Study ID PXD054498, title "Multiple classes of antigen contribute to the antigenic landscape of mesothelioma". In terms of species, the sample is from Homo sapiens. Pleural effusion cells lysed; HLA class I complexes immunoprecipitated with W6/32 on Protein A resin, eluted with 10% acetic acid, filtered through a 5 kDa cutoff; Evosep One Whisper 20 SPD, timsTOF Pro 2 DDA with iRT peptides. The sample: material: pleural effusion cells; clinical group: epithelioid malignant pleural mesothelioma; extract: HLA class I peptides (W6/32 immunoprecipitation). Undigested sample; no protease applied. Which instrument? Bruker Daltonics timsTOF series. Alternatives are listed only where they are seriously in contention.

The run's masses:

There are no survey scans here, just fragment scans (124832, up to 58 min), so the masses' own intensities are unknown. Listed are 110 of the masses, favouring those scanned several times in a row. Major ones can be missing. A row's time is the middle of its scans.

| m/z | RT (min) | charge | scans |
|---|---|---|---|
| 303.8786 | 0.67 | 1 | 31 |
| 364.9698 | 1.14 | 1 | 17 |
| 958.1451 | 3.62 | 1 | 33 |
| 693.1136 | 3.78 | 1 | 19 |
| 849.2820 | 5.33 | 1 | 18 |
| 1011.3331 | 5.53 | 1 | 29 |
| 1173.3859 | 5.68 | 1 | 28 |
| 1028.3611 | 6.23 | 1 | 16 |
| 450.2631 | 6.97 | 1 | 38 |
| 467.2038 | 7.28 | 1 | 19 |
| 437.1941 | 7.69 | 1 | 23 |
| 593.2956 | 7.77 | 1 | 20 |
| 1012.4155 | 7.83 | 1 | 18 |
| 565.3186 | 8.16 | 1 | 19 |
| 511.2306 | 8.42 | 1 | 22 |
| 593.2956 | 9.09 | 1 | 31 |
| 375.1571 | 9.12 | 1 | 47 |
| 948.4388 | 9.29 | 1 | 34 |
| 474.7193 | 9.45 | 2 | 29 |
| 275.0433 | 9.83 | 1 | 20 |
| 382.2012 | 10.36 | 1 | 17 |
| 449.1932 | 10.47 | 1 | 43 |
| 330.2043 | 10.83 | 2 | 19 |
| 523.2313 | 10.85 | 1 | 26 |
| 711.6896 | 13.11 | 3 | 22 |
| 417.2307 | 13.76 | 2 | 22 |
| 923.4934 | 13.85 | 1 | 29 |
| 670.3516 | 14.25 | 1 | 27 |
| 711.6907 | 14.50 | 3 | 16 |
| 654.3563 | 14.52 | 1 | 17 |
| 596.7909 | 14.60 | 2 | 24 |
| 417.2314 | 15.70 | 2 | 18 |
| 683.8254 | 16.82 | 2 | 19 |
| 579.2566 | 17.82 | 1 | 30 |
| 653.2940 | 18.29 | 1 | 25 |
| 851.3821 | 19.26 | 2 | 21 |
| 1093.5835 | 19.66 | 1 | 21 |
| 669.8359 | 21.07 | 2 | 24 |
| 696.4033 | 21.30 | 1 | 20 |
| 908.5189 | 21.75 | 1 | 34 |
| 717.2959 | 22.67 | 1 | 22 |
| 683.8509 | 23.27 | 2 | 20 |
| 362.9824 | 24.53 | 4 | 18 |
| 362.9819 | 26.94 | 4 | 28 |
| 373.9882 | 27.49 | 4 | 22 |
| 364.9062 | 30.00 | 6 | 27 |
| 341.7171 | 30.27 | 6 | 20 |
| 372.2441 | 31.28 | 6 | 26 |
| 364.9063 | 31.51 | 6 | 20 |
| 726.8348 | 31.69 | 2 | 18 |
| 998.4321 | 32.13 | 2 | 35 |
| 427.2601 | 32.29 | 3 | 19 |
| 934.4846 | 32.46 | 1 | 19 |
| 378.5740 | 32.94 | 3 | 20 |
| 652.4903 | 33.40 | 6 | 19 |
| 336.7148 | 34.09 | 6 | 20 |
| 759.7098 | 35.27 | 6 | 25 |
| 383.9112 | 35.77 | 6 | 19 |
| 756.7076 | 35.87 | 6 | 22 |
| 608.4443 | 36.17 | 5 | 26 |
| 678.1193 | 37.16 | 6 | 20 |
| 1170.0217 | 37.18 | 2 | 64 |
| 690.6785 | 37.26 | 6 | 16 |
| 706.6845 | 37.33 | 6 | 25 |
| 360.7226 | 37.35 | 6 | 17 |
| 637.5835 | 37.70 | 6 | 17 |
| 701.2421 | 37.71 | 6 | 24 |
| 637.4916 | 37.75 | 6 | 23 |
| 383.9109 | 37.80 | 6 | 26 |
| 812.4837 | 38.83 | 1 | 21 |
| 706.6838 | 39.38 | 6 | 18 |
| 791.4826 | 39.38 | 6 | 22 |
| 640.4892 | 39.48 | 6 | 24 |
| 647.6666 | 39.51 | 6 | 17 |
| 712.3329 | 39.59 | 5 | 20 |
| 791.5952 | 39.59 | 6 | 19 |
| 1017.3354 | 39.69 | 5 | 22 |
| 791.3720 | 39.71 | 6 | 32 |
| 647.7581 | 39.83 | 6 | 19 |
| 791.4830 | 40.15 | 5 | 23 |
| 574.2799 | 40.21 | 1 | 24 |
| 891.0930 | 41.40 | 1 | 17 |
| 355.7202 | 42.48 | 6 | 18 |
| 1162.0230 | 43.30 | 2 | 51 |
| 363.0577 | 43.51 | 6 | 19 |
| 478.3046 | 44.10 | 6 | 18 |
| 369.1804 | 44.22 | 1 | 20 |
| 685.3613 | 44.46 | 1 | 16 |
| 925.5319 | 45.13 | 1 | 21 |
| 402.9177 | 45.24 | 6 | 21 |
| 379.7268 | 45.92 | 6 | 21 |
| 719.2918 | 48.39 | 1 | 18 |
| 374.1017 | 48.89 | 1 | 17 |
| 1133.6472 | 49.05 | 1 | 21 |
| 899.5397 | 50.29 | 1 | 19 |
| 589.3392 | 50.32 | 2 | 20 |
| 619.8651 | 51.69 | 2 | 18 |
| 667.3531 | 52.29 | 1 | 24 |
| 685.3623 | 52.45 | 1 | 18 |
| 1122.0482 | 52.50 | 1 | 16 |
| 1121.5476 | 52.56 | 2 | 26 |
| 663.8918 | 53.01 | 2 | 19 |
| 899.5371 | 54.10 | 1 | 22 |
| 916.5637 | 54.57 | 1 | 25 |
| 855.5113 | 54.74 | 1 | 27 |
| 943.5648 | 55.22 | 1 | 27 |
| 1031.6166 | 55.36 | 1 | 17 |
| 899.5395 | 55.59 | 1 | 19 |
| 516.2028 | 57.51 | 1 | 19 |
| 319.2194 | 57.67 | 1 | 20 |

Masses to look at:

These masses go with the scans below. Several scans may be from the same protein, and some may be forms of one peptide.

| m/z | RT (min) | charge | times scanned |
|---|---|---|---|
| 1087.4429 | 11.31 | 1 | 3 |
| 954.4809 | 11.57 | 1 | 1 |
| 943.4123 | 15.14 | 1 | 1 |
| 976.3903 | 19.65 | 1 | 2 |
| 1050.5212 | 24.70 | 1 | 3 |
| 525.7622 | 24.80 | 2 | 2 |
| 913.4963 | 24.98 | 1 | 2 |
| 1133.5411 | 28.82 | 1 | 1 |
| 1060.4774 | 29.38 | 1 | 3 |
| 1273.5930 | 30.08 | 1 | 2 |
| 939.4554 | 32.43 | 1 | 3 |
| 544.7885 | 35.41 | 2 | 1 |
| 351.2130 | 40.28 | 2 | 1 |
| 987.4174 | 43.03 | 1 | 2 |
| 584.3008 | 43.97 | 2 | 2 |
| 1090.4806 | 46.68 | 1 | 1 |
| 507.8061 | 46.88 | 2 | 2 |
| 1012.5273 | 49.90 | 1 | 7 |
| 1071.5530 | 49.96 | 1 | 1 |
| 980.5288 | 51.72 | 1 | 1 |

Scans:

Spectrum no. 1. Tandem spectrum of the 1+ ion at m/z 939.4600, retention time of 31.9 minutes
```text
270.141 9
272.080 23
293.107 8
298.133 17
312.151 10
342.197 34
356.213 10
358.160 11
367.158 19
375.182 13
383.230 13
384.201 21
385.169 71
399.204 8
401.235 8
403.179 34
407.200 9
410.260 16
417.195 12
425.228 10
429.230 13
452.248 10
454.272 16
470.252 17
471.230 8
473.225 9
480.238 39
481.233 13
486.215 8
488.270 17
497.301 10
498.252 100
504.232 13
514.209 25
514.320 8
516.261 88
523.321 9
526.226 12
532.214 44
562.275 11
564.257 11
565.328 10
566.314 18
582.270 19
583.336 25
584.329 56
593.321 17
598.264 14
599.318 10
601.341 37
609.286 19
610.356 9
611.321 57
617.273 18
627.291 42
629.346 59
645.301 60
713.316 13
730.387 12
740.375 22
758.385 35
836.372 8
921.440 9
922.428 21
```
Putative peptide: LLDSSLEY
Probability: 99%
From: T-complex protein 1 subunit gamma (CCT3, P49368)
Peak identities:
y5: 598.264
b3: 342.197
b4: 429.230
b5: 516.261
b6: 629.346
b7: 758.385
y2-H2O: 293.107
b5-H2O: 498.252
b7-H2O: 740.375
a4: 401.235
a5: 488.270
a6: 601.341
a7: 730.387
precursor-H2O: 921.440
precursor-NH3: 922.428
LDSS internal: 403.179
SSLE internal: 417.195

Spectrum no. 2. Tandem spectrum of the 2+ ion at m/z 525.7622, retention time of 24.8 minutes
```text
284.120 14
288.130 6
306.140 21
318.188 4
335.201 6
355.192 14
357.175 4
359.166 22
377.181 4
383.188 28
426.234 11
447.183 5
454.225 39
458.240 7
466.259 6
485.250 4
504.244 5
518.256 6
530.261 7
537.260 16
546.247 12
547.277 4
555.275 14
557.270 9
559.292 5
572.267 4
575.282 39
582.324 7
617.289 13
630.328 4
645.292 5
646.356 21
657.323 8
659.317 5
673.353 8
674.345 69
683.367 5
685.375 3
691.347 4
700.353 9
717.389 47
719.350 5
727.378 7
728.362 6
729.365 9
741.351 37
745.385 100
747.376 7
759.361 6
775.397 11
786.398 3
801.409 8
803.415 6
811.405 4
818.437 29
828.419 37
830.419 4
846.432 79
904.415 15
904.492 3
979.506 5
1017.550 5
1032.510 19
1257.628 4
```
Putative peptide: KYPDAVATW
Probability: 99%
From: Osteopontin (SPP1, P10451)
Peak identities:
y2: 306.140
y3: 377.181
y5: 547.277
y7: 759.361
b4: 504.244
b5: 575.282
b6: 674.345
b7: 745.385
b8: 846.432
y2-H2O: 288.130
y3-H2O: 359.166
y4-H2O: 458.240
y7-H2O: 741.351
y8-H2O: 904.415
b5-H2O: 557.270
b6-NH3: 657.323
b7-H2O: 727.378
b7-NH3: 728.362
b8-H2O: 828.419
a6: 646.356
a7: 717.389
a8: 818.437
PDA internal: 284.120
DAVA internal: 357.175
PDAV internal: 383.188
YPDA internal: 447.183
PDAVA internal: 454.225
PDAVAT internal: 555.275

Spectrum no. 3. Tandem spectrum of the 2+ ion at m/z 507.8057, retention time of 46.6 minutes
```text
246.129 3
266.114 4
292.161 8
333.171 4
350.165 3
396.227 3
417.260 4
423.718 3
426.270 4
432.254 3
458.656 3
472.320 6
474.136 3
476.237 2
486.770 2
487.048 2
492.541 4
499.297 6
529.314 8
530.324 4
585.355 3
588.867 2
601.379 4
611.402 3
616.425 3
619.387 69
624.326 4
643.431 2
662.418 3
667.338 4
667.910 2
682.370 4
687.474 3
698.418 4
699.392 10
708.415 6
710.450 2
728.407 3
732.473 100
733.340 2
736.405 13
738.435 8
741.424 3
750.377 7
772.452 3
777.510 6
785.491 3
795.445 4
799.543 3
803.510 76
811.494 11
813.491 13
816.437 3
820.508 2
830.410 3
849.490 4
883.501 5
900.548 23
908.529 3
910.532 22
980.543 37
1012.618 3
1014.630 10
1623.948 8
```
Putative peptide: NPAIFRLIA
Probability: 99%
From: Ethanolamine kinase 1 (ETNK1, Q9HBU6)
Peak identities:
y4: 472.320
y5: 619.387
y6: 732.473
y7: 803.510
y8: 900.548
b4: 396.227
b6: 699.392
b3-NH3: 266.114
b6-NH3: 682.370
b7-NH3: 795.445
b8-NH3: 908.529
precursor-NH3²⁺: 499.297
IFR internal: 417.260
PAIFR internal: 585.355

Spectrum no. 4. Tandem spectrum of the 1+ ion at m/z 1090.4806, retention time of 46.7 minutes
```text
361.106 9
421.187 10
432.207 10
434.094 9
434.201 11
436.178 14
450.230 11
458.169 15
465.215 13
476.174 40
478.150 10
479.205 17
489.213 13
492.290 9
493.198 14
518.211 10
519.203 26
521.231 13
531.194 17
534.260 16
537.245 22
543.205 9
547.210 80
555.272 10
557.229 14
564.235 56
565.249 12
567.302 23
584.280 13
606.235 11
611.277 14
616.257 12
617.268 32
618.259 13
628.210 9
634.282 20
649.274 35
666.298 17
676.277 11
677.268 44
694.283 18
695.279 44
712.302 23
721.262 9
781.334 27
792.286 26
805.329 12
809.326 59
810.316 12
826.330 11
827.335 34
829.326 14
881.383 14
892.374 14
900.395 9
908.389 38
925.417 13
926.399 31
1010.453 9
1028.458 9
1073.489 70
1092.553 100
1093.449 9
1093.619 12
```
Putative peptide: QYSNAFDVF
Probability: 99%
From: Protein Tob1 (TOB1, P50616)
Peak identities:
b4: 493.198
b5: 564.235
b7: 826.330
y7-H2O: 781.334
b4-NH3: 476.174
b5-NH3: 547.210
b6-NH3: 694.283
YSNA internal: 436.178

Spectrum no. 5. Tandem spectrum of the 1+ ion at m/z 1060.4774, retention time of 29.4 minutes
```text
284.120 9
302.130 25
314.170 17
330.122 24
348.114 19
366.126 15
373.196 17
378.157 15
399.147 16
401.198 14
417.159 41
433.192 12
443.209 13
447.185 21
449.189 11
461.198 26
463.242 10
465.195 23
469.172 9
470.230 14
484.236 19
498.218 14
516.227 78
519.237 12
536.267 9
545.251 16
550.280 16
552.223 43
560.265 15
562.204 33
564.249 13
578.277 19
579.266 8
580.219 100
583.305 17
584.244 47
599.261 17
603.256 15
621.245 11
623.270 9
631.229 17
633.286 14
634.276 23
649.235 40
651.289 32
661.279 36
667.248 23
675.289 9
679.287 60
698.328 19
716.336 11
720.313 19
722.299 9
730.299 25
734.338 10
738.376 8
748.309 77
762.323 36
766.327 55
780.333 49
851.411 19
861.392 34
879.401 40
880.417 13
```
Putative peptide: VSDVDYSLY
Probability: 99%
From: Ethanolamine kinase 1 (ETNK1, Q9HBU6)
Peak identities:
y4: 545.251
b3: 302.130
b4: 401.198
b5: 516.227
b6: 679.287
b7: 766.327
b8: 879.401
b5-H2O: 498.218
b6-H2O: 661.279
b7-H2O: 748.309
b8-H2O: 861.392
a6: 651.289
a8: 851.411
DVD internal: 330.122
DYS-H2O internal: 348.114
DYS internal: 366.126
VDY internal: 378.157
SDVD internal: 417.159
VDYS internal: 465.195
b8 iso1: 880.417

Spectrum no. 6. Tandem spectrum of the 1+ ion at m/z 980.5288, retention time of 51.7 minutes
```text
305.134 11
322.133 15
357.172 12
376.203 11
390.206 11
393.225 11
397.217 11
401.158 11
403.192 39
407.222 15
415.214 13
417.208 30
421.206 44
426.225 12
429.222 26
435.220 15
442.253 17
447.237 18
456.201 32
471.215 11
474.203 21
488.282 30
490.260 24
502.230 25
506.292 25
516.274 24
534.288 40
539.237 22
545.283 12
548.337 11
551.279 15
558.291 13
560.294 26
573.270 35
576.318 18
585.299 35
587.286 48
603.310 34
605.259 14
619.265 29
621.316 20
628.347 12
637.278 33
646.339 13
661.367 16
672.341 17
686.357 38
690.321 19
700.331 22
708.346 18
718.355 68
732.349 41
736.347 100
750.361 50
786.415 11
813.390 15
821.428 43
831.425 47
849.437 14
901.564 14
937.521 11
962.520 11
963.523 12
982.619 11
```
Putative peptide: VYGTLSDLL
Probability: 99%
From: BTB/POZ domain-containing protein KCTD9 (KCTD9, Q7L273)
Peak identities:
y4: 447.237
y6: 661.367
b4: 421.206
b5: 534.288
b6: 621.316
b7: 736.347
b8: 849.437
y4-H2O: 429.222
b4-H2O: 403.192
b5-H2O: 516.274
b6-H2O: 603.310
b7-H2O: 718.355
b8-H2O: 831.425
a5: 506.292
a7: 708.346
a8: 821.428
precursor-H2O: 962.520
precursor-NH3: 963.523
YGT internal: 322.133
YGTL internal: 435.220

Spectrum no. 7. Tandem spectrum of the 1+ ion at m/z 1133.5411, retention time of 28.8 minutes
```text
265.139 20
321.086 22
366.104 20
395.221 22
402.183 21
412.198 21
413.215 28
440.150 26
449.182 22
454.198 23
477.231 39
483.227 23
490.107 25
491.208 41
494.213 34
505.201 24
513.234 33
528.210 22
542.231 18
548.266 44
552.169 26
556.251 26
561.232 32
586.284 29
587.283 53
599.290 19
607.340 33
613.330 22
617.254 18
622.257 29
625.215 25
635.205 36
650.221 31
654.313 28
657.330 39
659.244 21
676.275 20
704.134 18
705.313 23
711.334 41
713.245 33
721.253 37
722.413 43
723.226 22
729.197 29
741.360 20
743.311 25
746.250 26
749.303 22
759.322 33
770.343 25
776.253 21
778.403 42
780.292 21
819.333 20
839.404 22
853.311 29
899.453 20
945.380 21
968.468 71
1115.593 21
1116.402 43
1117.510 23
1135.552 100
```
Putative peptide: AYLEAYKEF
Probability: 99%
From: Ethanolamine kinase 1 (ETNK1, Q9HBU6)
Peak identities:
y4: 586.284
y5: 657.330
y7: 899.453
b4: 477.231
b5: 548.266
b6: 711.334
b7: 839.404
b8: 968.468

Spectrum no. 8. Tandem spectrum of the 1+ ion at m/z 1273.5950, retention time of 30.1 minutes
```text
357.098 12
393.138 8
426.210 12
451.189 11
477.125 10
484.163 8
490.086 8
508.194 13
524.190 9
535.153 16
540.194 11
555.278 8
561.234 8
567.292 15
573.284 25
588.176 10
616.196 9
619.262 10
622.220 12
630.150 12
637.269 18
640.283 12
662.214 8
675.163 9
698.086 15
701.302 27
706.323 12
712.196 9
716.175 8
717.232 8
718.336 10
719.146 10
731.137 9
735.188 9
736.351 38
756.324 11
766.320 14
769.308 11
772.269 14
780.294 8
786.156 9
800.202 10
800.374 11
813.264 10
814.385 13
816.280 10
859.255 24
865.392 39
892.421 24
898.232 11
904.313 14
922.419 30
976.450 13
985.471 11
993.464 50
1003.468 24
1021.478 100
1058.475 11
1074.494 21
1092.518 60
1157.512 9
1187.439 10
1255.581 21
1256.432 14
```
Putative peptide: VTDGSLYEGVAY
Probability: 99%
From: Dermatan-sulfate epimerase (DSE, Q9UL01)
Peak identities:
y6: 701.302
y7: 814.385
b6: 573.284
b7: 736.351
b8: 865.392
b9: 922.419
b10: 1021.478
b11: 1092.518
b6-H2O: 555.278
b7-H2O: 718.336
b10-H2O: 1003.468
b11-H2O: 1074.494
precursor-H2O: 1255.581

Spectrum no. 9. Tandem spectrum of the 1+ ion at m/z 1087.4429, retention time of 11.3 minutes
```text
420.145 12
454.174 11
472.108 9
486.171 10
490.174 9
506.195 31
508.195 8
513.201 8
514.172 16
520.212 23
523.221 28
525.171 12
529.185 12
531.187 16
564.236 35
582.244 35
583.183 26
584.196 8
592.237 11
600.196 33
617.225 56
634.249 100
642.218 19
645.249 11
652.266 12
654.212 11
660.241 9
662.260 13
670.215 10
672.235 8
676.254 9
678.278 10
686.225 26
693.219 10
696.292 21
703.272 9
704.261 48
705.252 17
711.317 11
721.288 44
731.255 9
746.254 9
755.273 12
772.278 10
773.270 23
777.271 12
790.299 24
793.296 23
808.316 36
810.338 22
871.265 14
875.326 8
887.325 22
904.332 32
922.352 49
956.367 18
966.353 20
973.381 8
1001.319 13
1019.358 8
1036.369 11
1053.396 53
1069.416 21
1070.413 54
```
Putative peptide: NYNNQSSNF
Probability: 99%
From: Heterogeneous nuclear ribonucleoprotein A1 (HNRNPA1, P09651) (or a close relative)
Peak identities:
y4: 454.174
y5: 582.244
y6: 696.292
y7: 810.338
y8: 973.381
b4: 506.195
b5: 634.249
b6: 721.288
b7: 808.316
b8: 922.352
y5-H2O: 564.236
y6-H2O: 678.278
y7-NH3: 793.296
y8-NH3: 956.367
b5-NH3: 617.225
b6-H2O: 703.272
b6-NH3: 704.261
b7-H2O: 790.299
b8-H2O: 904.332
precursor-H2O: 1069.416
precursor-NH3: 1070.413
YNNQ internal: 520.212

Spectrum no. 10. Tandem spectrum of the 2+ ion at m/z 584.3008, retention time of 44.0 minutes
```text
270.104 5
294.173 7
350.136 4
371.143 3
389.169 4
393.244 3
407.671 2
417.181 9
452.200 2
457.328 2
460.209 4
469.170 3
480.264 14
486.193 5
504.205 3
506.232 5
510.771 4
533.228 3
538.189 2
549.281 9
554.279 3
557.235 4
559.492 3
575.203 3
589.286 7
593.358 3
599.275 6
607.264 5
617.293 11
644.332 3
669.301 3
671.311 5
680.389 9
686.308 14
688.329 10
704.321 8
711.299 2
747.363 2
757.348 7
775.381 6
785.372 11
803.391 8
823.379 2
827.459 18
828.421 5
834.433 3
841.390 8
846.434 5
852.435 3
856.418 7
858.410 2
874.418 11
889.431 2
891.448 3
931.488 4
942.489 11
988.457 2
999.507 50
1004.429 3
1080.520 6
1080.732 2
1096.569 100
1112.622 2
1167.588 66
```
Putative peptide: APGDFSLSVKF
Probability: 99%
From: Growth factor receptor-bound protein 2 (GRB2, P62993)
Peak identities:
y2: 294.173
y3: 393.244
y4: 480.264
y5: 593.358
y6: 680.389
y7: 827.459
y8: 942.489
y9: 999.507
y10: 1096.569
b7: 688.329
b9: 874.418
b6-H2O: 557.235
b8-H2O: 757.348
b9-H2O: 856.418
a9: 846.434
precursor: 1167.588
PGD internal: 270.104
DFS internal: 350.136
PGDFS internal: 504.205
PGDFSL internal: 617.293

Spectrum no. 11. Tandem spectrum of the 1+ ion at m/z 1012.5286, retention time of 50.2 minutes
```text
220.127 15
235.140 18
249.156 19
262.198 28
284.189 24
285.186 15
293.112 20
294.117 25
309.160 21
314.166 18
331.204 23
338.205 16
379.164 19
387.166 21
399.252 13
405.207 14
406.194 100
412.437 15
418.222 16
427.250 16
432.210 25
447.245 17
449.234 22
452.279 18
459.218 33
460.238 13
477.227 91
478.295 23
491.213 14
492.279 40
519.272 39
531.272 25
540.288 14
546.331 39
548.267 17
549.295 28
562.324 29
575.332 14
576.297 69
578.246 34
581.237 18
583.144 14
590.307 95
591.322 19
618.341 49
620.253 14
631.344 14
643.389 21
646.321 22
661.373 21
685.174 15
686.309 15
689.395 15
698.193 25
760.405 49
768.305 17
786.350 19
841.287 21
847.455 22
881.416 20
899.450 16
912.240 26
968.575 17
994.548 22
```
Putative peptide: IYELAVASF
Probability: 98%
From: Cytochrome c oxidase subunit 7A2, mitochondrial (COX7A2, P14406)
Peak identities:
y8: 899.450
b3: 406.194
b4: 519.272
b5: 590.307
b6: 689.395
b7: 760.405
b8: 847.455
y4-H2O: 405.207
y8-H2O: 881.416
a2: 249.156
a5: 562.324
precursor-H2O: 994.548
ELA internal: 314.166
YELA internal: 477.227

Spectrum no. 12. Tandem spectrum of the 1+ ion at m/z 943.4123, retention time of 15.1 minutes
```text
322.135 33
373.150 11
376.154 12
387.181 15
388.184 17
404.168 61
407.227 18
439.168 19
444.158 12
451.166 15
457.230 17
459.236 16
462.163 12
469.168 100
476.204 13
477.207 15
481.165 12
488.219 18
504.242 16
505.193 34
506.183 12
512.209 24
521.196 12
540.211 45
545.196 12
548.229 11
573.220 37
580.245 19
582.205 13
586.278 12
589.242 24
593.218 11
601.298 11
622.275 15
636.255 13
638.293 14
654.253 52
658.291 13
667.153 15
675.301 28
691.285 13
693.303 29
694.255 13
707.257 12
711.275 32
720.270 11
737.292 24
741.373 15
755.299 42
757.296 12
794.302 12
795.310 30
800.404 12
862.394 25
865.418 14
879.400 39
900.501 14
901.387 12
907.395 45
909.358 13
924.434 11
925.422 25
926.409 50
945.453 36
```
Putative peptide: SYAM[Oxidation]ANTGI
Probability: 99%
From: Sodium-coupled neutral amino acid symporter 2 (SLC38A2, Q96QD8) (or a close relative)
Peak identities:
y6: 622.275
y7: 693.303
b3: 322.135
b4: 469.168
b5: 540.211
b6: 654.253
b7: 755.299
y4-NH3: 387.181
y5-H2O: 457.230
y7-H2O: 675.301
b4-H2O: 451.166
b5-CH4SO: 476.204
b6-H2O: 636.255
b7-CH4SO: 691.285
b7-H2O: 737.292
b8-H2O: 794.302
b8-NH3: 795.310
a5: 512.209
precursor-CH4SO: 879.400
precursor-H2O: 925.422
precursor-NH3: 926.409

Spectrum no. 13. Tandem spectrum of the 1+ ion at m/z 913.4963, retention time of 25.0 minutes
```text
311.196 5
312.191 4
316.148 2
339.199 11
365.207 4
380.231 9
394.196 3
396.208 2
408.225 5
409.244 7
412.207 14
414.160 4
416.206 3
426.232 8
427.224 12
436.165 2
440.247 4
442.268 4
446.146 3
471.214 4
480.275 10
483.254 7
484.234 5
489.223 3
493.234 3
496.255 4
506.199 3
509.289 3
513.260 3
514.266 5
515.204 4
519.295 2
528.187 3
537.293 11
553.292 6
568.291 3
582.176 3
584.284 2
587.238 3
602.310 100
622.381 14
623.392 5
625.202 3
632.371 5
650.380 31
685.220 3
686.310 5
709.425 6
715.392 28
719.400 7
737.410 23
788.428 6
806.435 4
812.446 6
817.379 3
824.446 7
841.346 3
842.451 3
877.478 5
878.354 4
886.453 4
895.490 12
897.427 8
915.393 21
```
Putative peptide: TPLPAGISSA
Probability: 99%
From: Protein crumbs homolog 2 (CRB2, Q5IJ48)
Peak identities:
y7: 602.310
y8: 715.392
y9: 812.446
b3: 312.191
b4: 409.244
b5: 480.275
b6: 537.293
b7: 650.380
b8: 737.410
b9: 824.446
y5-H2O: 416.206
b6-H2O: 519.295
b7-H2O: 632.371
b8-H2O: 719.400
b9-H2O: 806.435
a7: 622.381
a8: 709.425
precursor-H2O: 895.490
LPAG internal: 339.199
PAGIS internal: 426.232
PAGISS internal: 513.260
a7 iso1: 623.392

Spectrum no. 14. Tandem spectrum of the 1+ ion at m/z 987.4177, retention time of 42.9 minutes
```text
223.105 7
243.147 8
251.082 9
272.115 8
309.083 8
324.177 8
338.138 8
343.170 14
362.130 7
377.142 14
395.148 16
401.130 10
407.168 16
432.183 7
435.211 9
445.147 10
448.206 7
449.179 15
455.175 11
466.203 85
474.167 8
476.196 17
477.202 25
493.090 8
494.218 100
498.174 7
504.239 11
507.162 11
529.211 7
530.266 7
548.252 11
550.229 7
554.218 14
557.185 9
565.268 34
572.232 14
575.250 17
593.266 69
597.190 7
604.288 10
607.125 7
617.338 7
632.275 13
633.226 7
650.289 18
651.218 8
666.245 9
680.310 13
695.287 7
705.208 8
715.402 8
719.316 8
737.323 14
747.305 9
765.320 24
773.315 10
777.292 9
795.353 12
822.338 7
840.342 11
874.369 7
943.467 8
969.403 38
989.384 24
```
Putative peptide: SYGWVGDGF
Probability: 99%
From: Lymphatic vessel endothelial hyaluronic acid receptor 1 (LYVE1, Q9Y5Y7)
Peak identities:
y2: 223.105
y3: 338.138
y4: 395.148
y6: 680.310
y7: 737.323
b4: 494.218
b5: 593.266
b6: 650.289
b7: 765.320
b8: 822.338
y4-H2O: 377.142
y7-H2O: 719.316
b4-H2O: 476.196
b5-H2O: 575.250
b6-H2O: 632.275
b7-H2O: 747.305
a4: 466.203
a5: 565.268
precursor-H2O: 969.403
GWV internal: 343.170
YGW internal: 407.168

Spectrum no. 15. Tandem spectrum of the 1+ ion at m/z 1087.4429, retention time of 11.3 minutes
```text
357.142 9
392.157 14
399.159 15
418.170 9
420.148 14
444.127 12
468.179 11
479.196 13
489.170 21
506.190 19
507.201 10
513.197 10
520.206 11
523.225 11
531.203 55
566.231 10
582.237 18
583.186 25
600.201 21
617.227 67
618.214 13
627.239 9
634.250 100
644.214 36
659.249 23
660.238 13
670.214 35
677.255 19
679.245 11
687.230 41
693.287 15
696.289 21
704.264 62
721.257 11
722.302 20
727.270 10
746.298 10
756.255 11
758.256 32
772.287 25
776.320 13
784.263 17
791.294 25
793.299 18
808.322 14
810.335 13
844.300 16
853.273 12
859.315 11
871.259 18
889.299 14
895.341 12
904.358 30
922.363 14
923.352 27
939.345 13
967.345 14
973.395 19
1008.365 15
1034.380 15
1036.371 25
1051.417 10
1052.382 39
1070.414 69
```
Same precursor as scan 9 and at about the same time. Recurring here: scan 9's b4, b5, b7, b8, y5, y6, y7 and y8.
Putative peptide: NYNNQSSNF
Probability: 99%
From: Heterogeneous nuclear ribonucleoprotein A1 (HNRNPA1, P09651) (or a close relative)
Peak identities:
y5: 582.237
y6: 696.289
y7: 810.335
y8: 973.395
b3: 392.157
b4: 506.190
b5: 634.250
b7: 808.322
b8: 922.363
y6-NH3: 679.245
y7-NH3: 793.299
b4-NH3: 489.170
b5-NH3: 617.227
b6-NH3: 704.264
b7-NH3: 791.294
b8-H2O: 904.358
precursor-NH3: 1070.414
YNNQ internal: 520.206
b4 iso1: 507.201

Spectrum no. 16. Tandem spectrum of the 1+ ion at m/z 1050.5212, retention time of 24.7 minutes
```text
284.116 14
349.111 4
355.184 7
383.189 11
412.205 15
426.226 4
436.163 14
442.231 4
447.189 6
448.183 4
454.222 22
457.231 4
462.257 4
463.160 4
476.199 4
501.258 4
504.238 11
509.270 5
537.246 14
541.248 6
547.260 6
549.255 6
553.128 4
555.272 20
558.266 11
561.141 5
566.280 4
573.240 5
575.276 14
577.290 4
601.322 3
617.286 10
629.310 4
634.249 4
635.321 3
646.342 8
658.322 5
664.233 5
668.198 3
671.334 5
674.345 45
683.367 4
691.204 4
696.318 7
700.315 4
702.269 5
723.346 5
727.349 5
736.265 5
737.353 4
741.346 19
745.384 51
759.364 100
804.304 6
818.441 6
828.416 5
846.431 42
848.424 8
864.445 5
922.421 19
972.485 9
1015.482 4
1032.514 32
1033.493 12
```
Same neutral mass as scan 2, at another charge and at about the same time. Recurring here: scan 2's b4, b5, b6, b7, b8 and y7.
Putative peptide: KYPDAVATW
Probability: 99%
From: Osteopontin (SPP1, P10451)
Peak identities:
y7: 759.364
y8: 922.421
b4: 504.238
b5: 575.276
b6: 674.345
b7: 745.384
b8: 846.431
y7-H2O: 741.346
b8-H2O: 828.416
a6: 646.342
a8: 818.441
precursor-H2O: 1032.514
precursor-NH3: 1033.493
PDAV internal: 383.189
YPDA internal: 447.189
PDAVA internal: 454.222
PDAVAT internal: 555.272

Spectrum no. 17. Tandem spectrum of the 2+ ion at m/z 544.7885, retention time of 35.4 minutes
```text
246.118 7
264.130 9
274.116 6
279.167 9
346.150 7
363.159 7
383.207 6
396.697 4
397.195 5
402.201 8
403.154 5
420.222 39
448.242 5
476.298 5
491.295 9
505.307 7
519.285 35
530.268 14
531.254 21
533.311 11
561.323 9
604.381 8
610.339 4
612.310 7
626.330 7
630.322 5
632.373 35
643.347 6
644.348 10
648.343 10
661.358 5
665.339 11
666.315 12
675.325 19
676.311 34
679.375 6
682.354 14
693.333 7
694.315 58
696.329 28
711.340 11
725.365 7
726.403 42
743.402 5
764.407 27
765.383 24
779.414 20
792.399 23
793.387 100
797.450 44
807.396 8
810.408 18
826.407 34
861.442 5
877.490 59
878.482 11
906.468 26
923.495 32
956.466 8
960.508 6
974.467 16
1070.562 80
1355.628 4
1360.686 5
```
Putative peptide: QYAGKYVLF
Probability: 99%
From: Glutathione peroxidase 3 (GPX3, P22352)
Peak identities:
y2: 279.167
y6: 726.403
y7: 797.450
y8: 960.508
b3: 363.159
b6: 711.340
b7: 810.408
b8: 923.495
b2-H2O: 274.116
b4-NH3: 403.154
b5-H2O: 530.268
b5-NH3: 531.254
b6-H2O: 693.333
b6-NH3: 694.315
b7-H2O: 792.399
b7-NH3: 793.387
b7-H2O²⁺: 396.697
b7-NH3²⁺: 397.195
b8-NH3: 906.468
a2: 264.130
YAGK internal: 420.222

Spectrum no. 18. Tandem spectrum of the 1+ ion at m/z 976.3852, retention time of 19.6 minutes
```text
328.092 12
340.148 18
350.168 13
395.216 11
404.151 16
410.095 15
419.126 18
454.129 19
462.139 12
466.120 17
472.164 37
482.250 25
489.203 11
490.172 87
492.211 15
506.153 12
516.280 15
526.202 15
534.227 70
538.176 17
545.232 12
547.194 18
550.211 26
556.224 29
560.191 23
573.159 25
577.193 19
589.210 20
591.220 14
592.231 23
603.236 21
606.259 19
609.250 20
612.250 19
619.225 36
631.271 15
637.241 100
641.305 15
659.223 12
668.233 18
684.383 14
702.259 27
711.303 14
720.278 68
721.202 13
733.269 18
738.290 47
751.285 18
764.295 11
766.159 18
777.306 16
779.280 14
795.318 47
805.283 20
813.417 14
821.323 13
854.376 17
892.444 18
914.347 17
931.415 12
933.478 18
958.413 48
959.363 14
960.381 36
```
Putative peptide: STDADFTGY
Probability: 90%
From: InaD-like protein (PATJ, Q8NI35)
Peak identities:
y3: 340.148
b5: 490.172
b6: 637.241
b7: 738.290
b8: 795.318
b5-H2O: 472.164
b6-H2O: 619.225
b7-H2O: 720.278
b8-H2O: 777.306
a6: 609.250
precursor-NH3: 959.363

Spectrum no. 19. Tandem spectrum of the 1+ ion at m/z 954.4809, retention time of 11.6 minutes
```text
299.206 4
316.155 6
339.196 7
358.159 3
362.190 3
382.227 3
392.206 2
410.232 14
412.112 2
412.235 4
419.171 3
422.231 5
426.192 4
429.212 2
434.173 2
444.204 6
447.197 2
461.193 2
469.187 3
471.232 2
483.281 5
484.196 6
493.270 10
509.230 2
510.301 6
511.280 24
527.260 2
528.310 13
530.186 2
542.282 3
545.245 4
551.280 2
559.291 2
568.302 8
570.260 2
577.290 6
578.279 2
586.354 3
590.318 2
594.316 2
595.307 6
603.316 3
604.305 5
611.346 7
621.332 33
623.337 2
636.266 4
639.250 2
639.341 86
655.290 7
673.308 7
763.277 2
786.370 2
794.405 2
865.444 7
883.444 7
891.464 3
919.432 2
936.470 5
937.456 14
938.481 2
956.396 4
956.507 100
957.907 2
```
Putative peptide: APIQTQPEA
Probability: 99%
From: Protein AHNAK2 (AHNAK2, Q8IVF2)
Peak identities:
y3: 316.155
y4: 444.204
y5: 545.245
y6: 673.308
y7: 786.370
y8: 883.444
b4: 410.232
b5: 511.280
b6: 639.341
b8: 865.444
y4-H2O: 426.192
y5-H2O: 527.260
y6-H2O: 655.290
b5-H2O: 493.270
b6-H2O: 621.332
a5: 483.281
a6: 611.346
precursor-H2O: 936.470
precursor-NH3: 937.456
PIQ internal: 339.196
PIQTQ internal: 568.302

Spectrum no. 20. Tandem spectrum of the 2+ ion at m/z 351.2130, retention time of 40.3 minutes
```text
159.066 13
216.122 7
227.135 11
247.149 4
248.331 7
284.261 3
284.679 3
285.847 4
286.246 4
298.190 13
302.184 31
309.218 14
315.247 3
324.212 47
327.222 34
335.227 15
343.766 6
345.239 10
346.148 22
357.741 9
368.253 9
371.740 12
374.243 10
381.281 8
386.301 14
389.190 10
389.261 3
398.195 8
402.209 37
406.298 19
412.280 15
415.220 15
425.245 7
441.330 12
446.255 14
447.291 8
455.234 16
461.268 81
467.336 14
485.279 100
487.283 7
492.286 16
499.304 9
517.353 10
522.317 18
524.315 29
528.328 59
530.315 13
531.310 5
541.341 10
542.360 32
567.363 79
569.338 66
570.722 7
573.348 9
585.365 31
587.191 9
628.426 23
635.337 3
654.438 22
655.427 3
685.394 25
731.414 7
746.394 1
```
Putative peptide: no confident match

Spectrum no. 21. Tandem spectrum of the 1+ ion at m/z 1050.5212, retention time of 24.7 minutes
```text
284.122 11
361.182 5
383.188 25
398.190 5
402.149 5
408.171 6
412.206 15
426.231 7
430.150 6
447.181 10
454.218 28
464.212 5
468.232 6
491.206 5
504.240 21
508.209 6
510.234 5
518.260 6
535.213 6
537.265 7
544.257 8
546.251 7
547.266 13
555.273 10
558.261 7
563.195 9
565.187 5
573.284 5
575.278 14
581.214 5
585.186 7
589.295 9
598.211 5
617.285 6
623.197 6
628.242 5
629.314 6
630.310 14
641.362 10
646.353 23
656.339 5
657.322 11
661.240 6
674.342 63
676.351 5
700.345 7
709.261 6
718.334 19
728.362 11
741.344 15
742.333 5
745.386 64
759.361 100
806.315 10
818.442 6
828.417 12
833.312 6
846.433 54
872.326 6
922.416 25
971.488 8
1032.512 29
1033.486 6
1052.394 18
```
Same precursor as scan 16 and at about the same time. Recurring here: that scan's b4, b5, b6, b7, b8, y7 and y8.
Putative peptide: KYPDAVATW
Probability: 99%
From: Osteopontin (SPP1, P10451)
Peak identities:
y5: 547.266
y7: 759.361
y8: 922.416
b4: 504.240
b5: 575.278
b6: 674.342
b7: 745.386
b8: 846.433
y7-H2O: 741.344
b5-NH3: 558.261
b6-H2O: 656.339
b6-NH3: 657.322
b7-NH3: 728.362
b8-H2O: 828.417
a6: 646.353
a8: 818.442
precursor-H2O: 1032.512
precursor-NH3: 1033.486
PDA internal: 284.122
PDAV internal: 383.188
YPDA internal: 447.181
PDAVA internal: 454.218
PDAVAT internal: 555.273

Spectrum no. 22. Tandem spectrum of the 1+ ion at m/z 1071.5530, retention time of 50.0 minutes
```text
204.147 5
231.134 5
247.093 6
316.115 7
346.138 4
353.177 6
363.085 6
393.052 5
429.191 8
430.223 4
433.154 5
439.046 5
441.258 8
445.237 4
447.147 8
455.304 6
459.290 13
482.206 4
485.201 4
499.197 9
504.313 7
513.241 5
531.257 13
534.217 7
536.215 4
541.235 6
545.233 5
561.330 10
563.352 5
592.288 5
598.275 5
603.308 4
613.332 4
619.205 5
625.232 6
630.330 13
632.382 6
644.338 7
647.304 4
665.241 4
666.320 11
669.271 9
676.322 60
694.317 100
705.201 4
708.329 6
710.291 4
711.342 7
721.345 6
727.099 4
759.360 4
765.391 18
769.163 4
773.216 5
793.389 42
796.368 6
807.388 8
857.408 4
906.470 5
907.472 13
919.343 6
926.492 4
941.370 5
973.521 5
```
Against scan 17, this peptide measures about 17.02 Da lighter. Shifted by that mass: that scan's b3 to 346.138, b6 to 694.317, b7 to 793.389, b8 to 906.470.
Putative peptide: [Gln->pyro-Glu]-QYAGKYVLF
Probability: 98%
From: Glutathione peroxidase 3 (GPX3, P22352)
Peak identities:
b3: 346.138
b5: 531.257
b6: 694.317
b7: 793.389
b8: 906.470
b5-H2O: 513.241
a6: 666.320
a7: 765.391
KYVL internal: 504.313

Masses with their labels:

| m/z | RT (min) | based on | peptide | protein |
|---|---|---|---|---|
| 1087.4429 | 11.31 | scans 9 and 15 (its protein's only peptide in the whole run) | NYNNQSSNF | HNRNPA1 (or a close relative) (rests on one peptide) |
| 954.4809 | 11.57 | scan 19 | APIQTQPEA | AHNAK2 |
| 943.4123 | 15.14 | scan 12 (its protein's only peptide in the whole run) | SYAM[Oxidation]ANTGI | SLC38A2 (or a close relative) (rests on one peptide) |
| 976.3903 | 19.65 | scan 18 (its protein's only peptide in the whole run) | STDADFTGY | PATJ (rests on one peptide) |
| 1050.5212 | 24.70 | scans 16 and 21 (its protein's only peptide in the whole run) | KYPDAVATW | SPP1 (rests on one peptide) |
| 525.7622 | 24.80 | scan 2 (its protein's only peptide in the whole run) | KYPDAVATW | SPP1 (rests on one peptide) |
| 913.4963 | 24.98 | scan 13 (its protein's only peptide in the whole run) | TPLPAGISSA | CRB2 (rests on one peptide) |
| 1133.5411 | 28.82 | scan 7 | AYLEAYKEF | ETNK1 |
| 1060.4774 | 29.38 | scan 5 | VSDVDYSLY | ETNK1 |
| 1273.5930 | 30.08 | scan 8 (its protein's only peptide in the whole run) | VTDGSLYEGVAY | DSE (rests on one peptide) |
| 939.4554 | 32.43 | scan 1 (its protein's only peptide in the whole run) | LLDSSLEY | CCT3 (rests on one peptide) |
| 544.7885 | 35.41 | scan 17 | QYAGKYVLF | GPX3 |
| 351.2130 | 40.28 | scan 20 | unlabelled | - |
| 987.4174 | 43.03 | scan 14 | SYGWVGDGF | LYVE1 |
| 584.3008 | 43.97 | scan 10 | APGDFSLSVKF | GRB2 |
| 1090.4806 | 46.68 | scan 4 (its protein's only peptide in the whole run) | QYSNAFDVF | TOB1 (rests on one peptide) |
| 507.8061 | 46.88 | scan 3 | NPAIFRLIA | ETNK1 |
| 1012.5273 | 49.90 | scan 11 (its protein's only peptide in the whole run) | IYELAVASF | COX7A2 (rests on one peptide) |
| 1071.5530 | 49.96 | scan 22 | [Gln->pyro-Glu]-QYAGKYVLF | GPX3 |
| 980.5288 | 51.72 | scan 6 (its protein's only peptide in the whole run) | VYGTLSDLL | KCTD9 (rests on one peptide) |

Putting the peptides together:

- Scans 3, 5 and 7: 3 peptides of Ethanolamine kinase 1 (ETNK1, Q9HBU6). These scans cover residues 223-231, 352-360 and 372-380 of its 452 residues.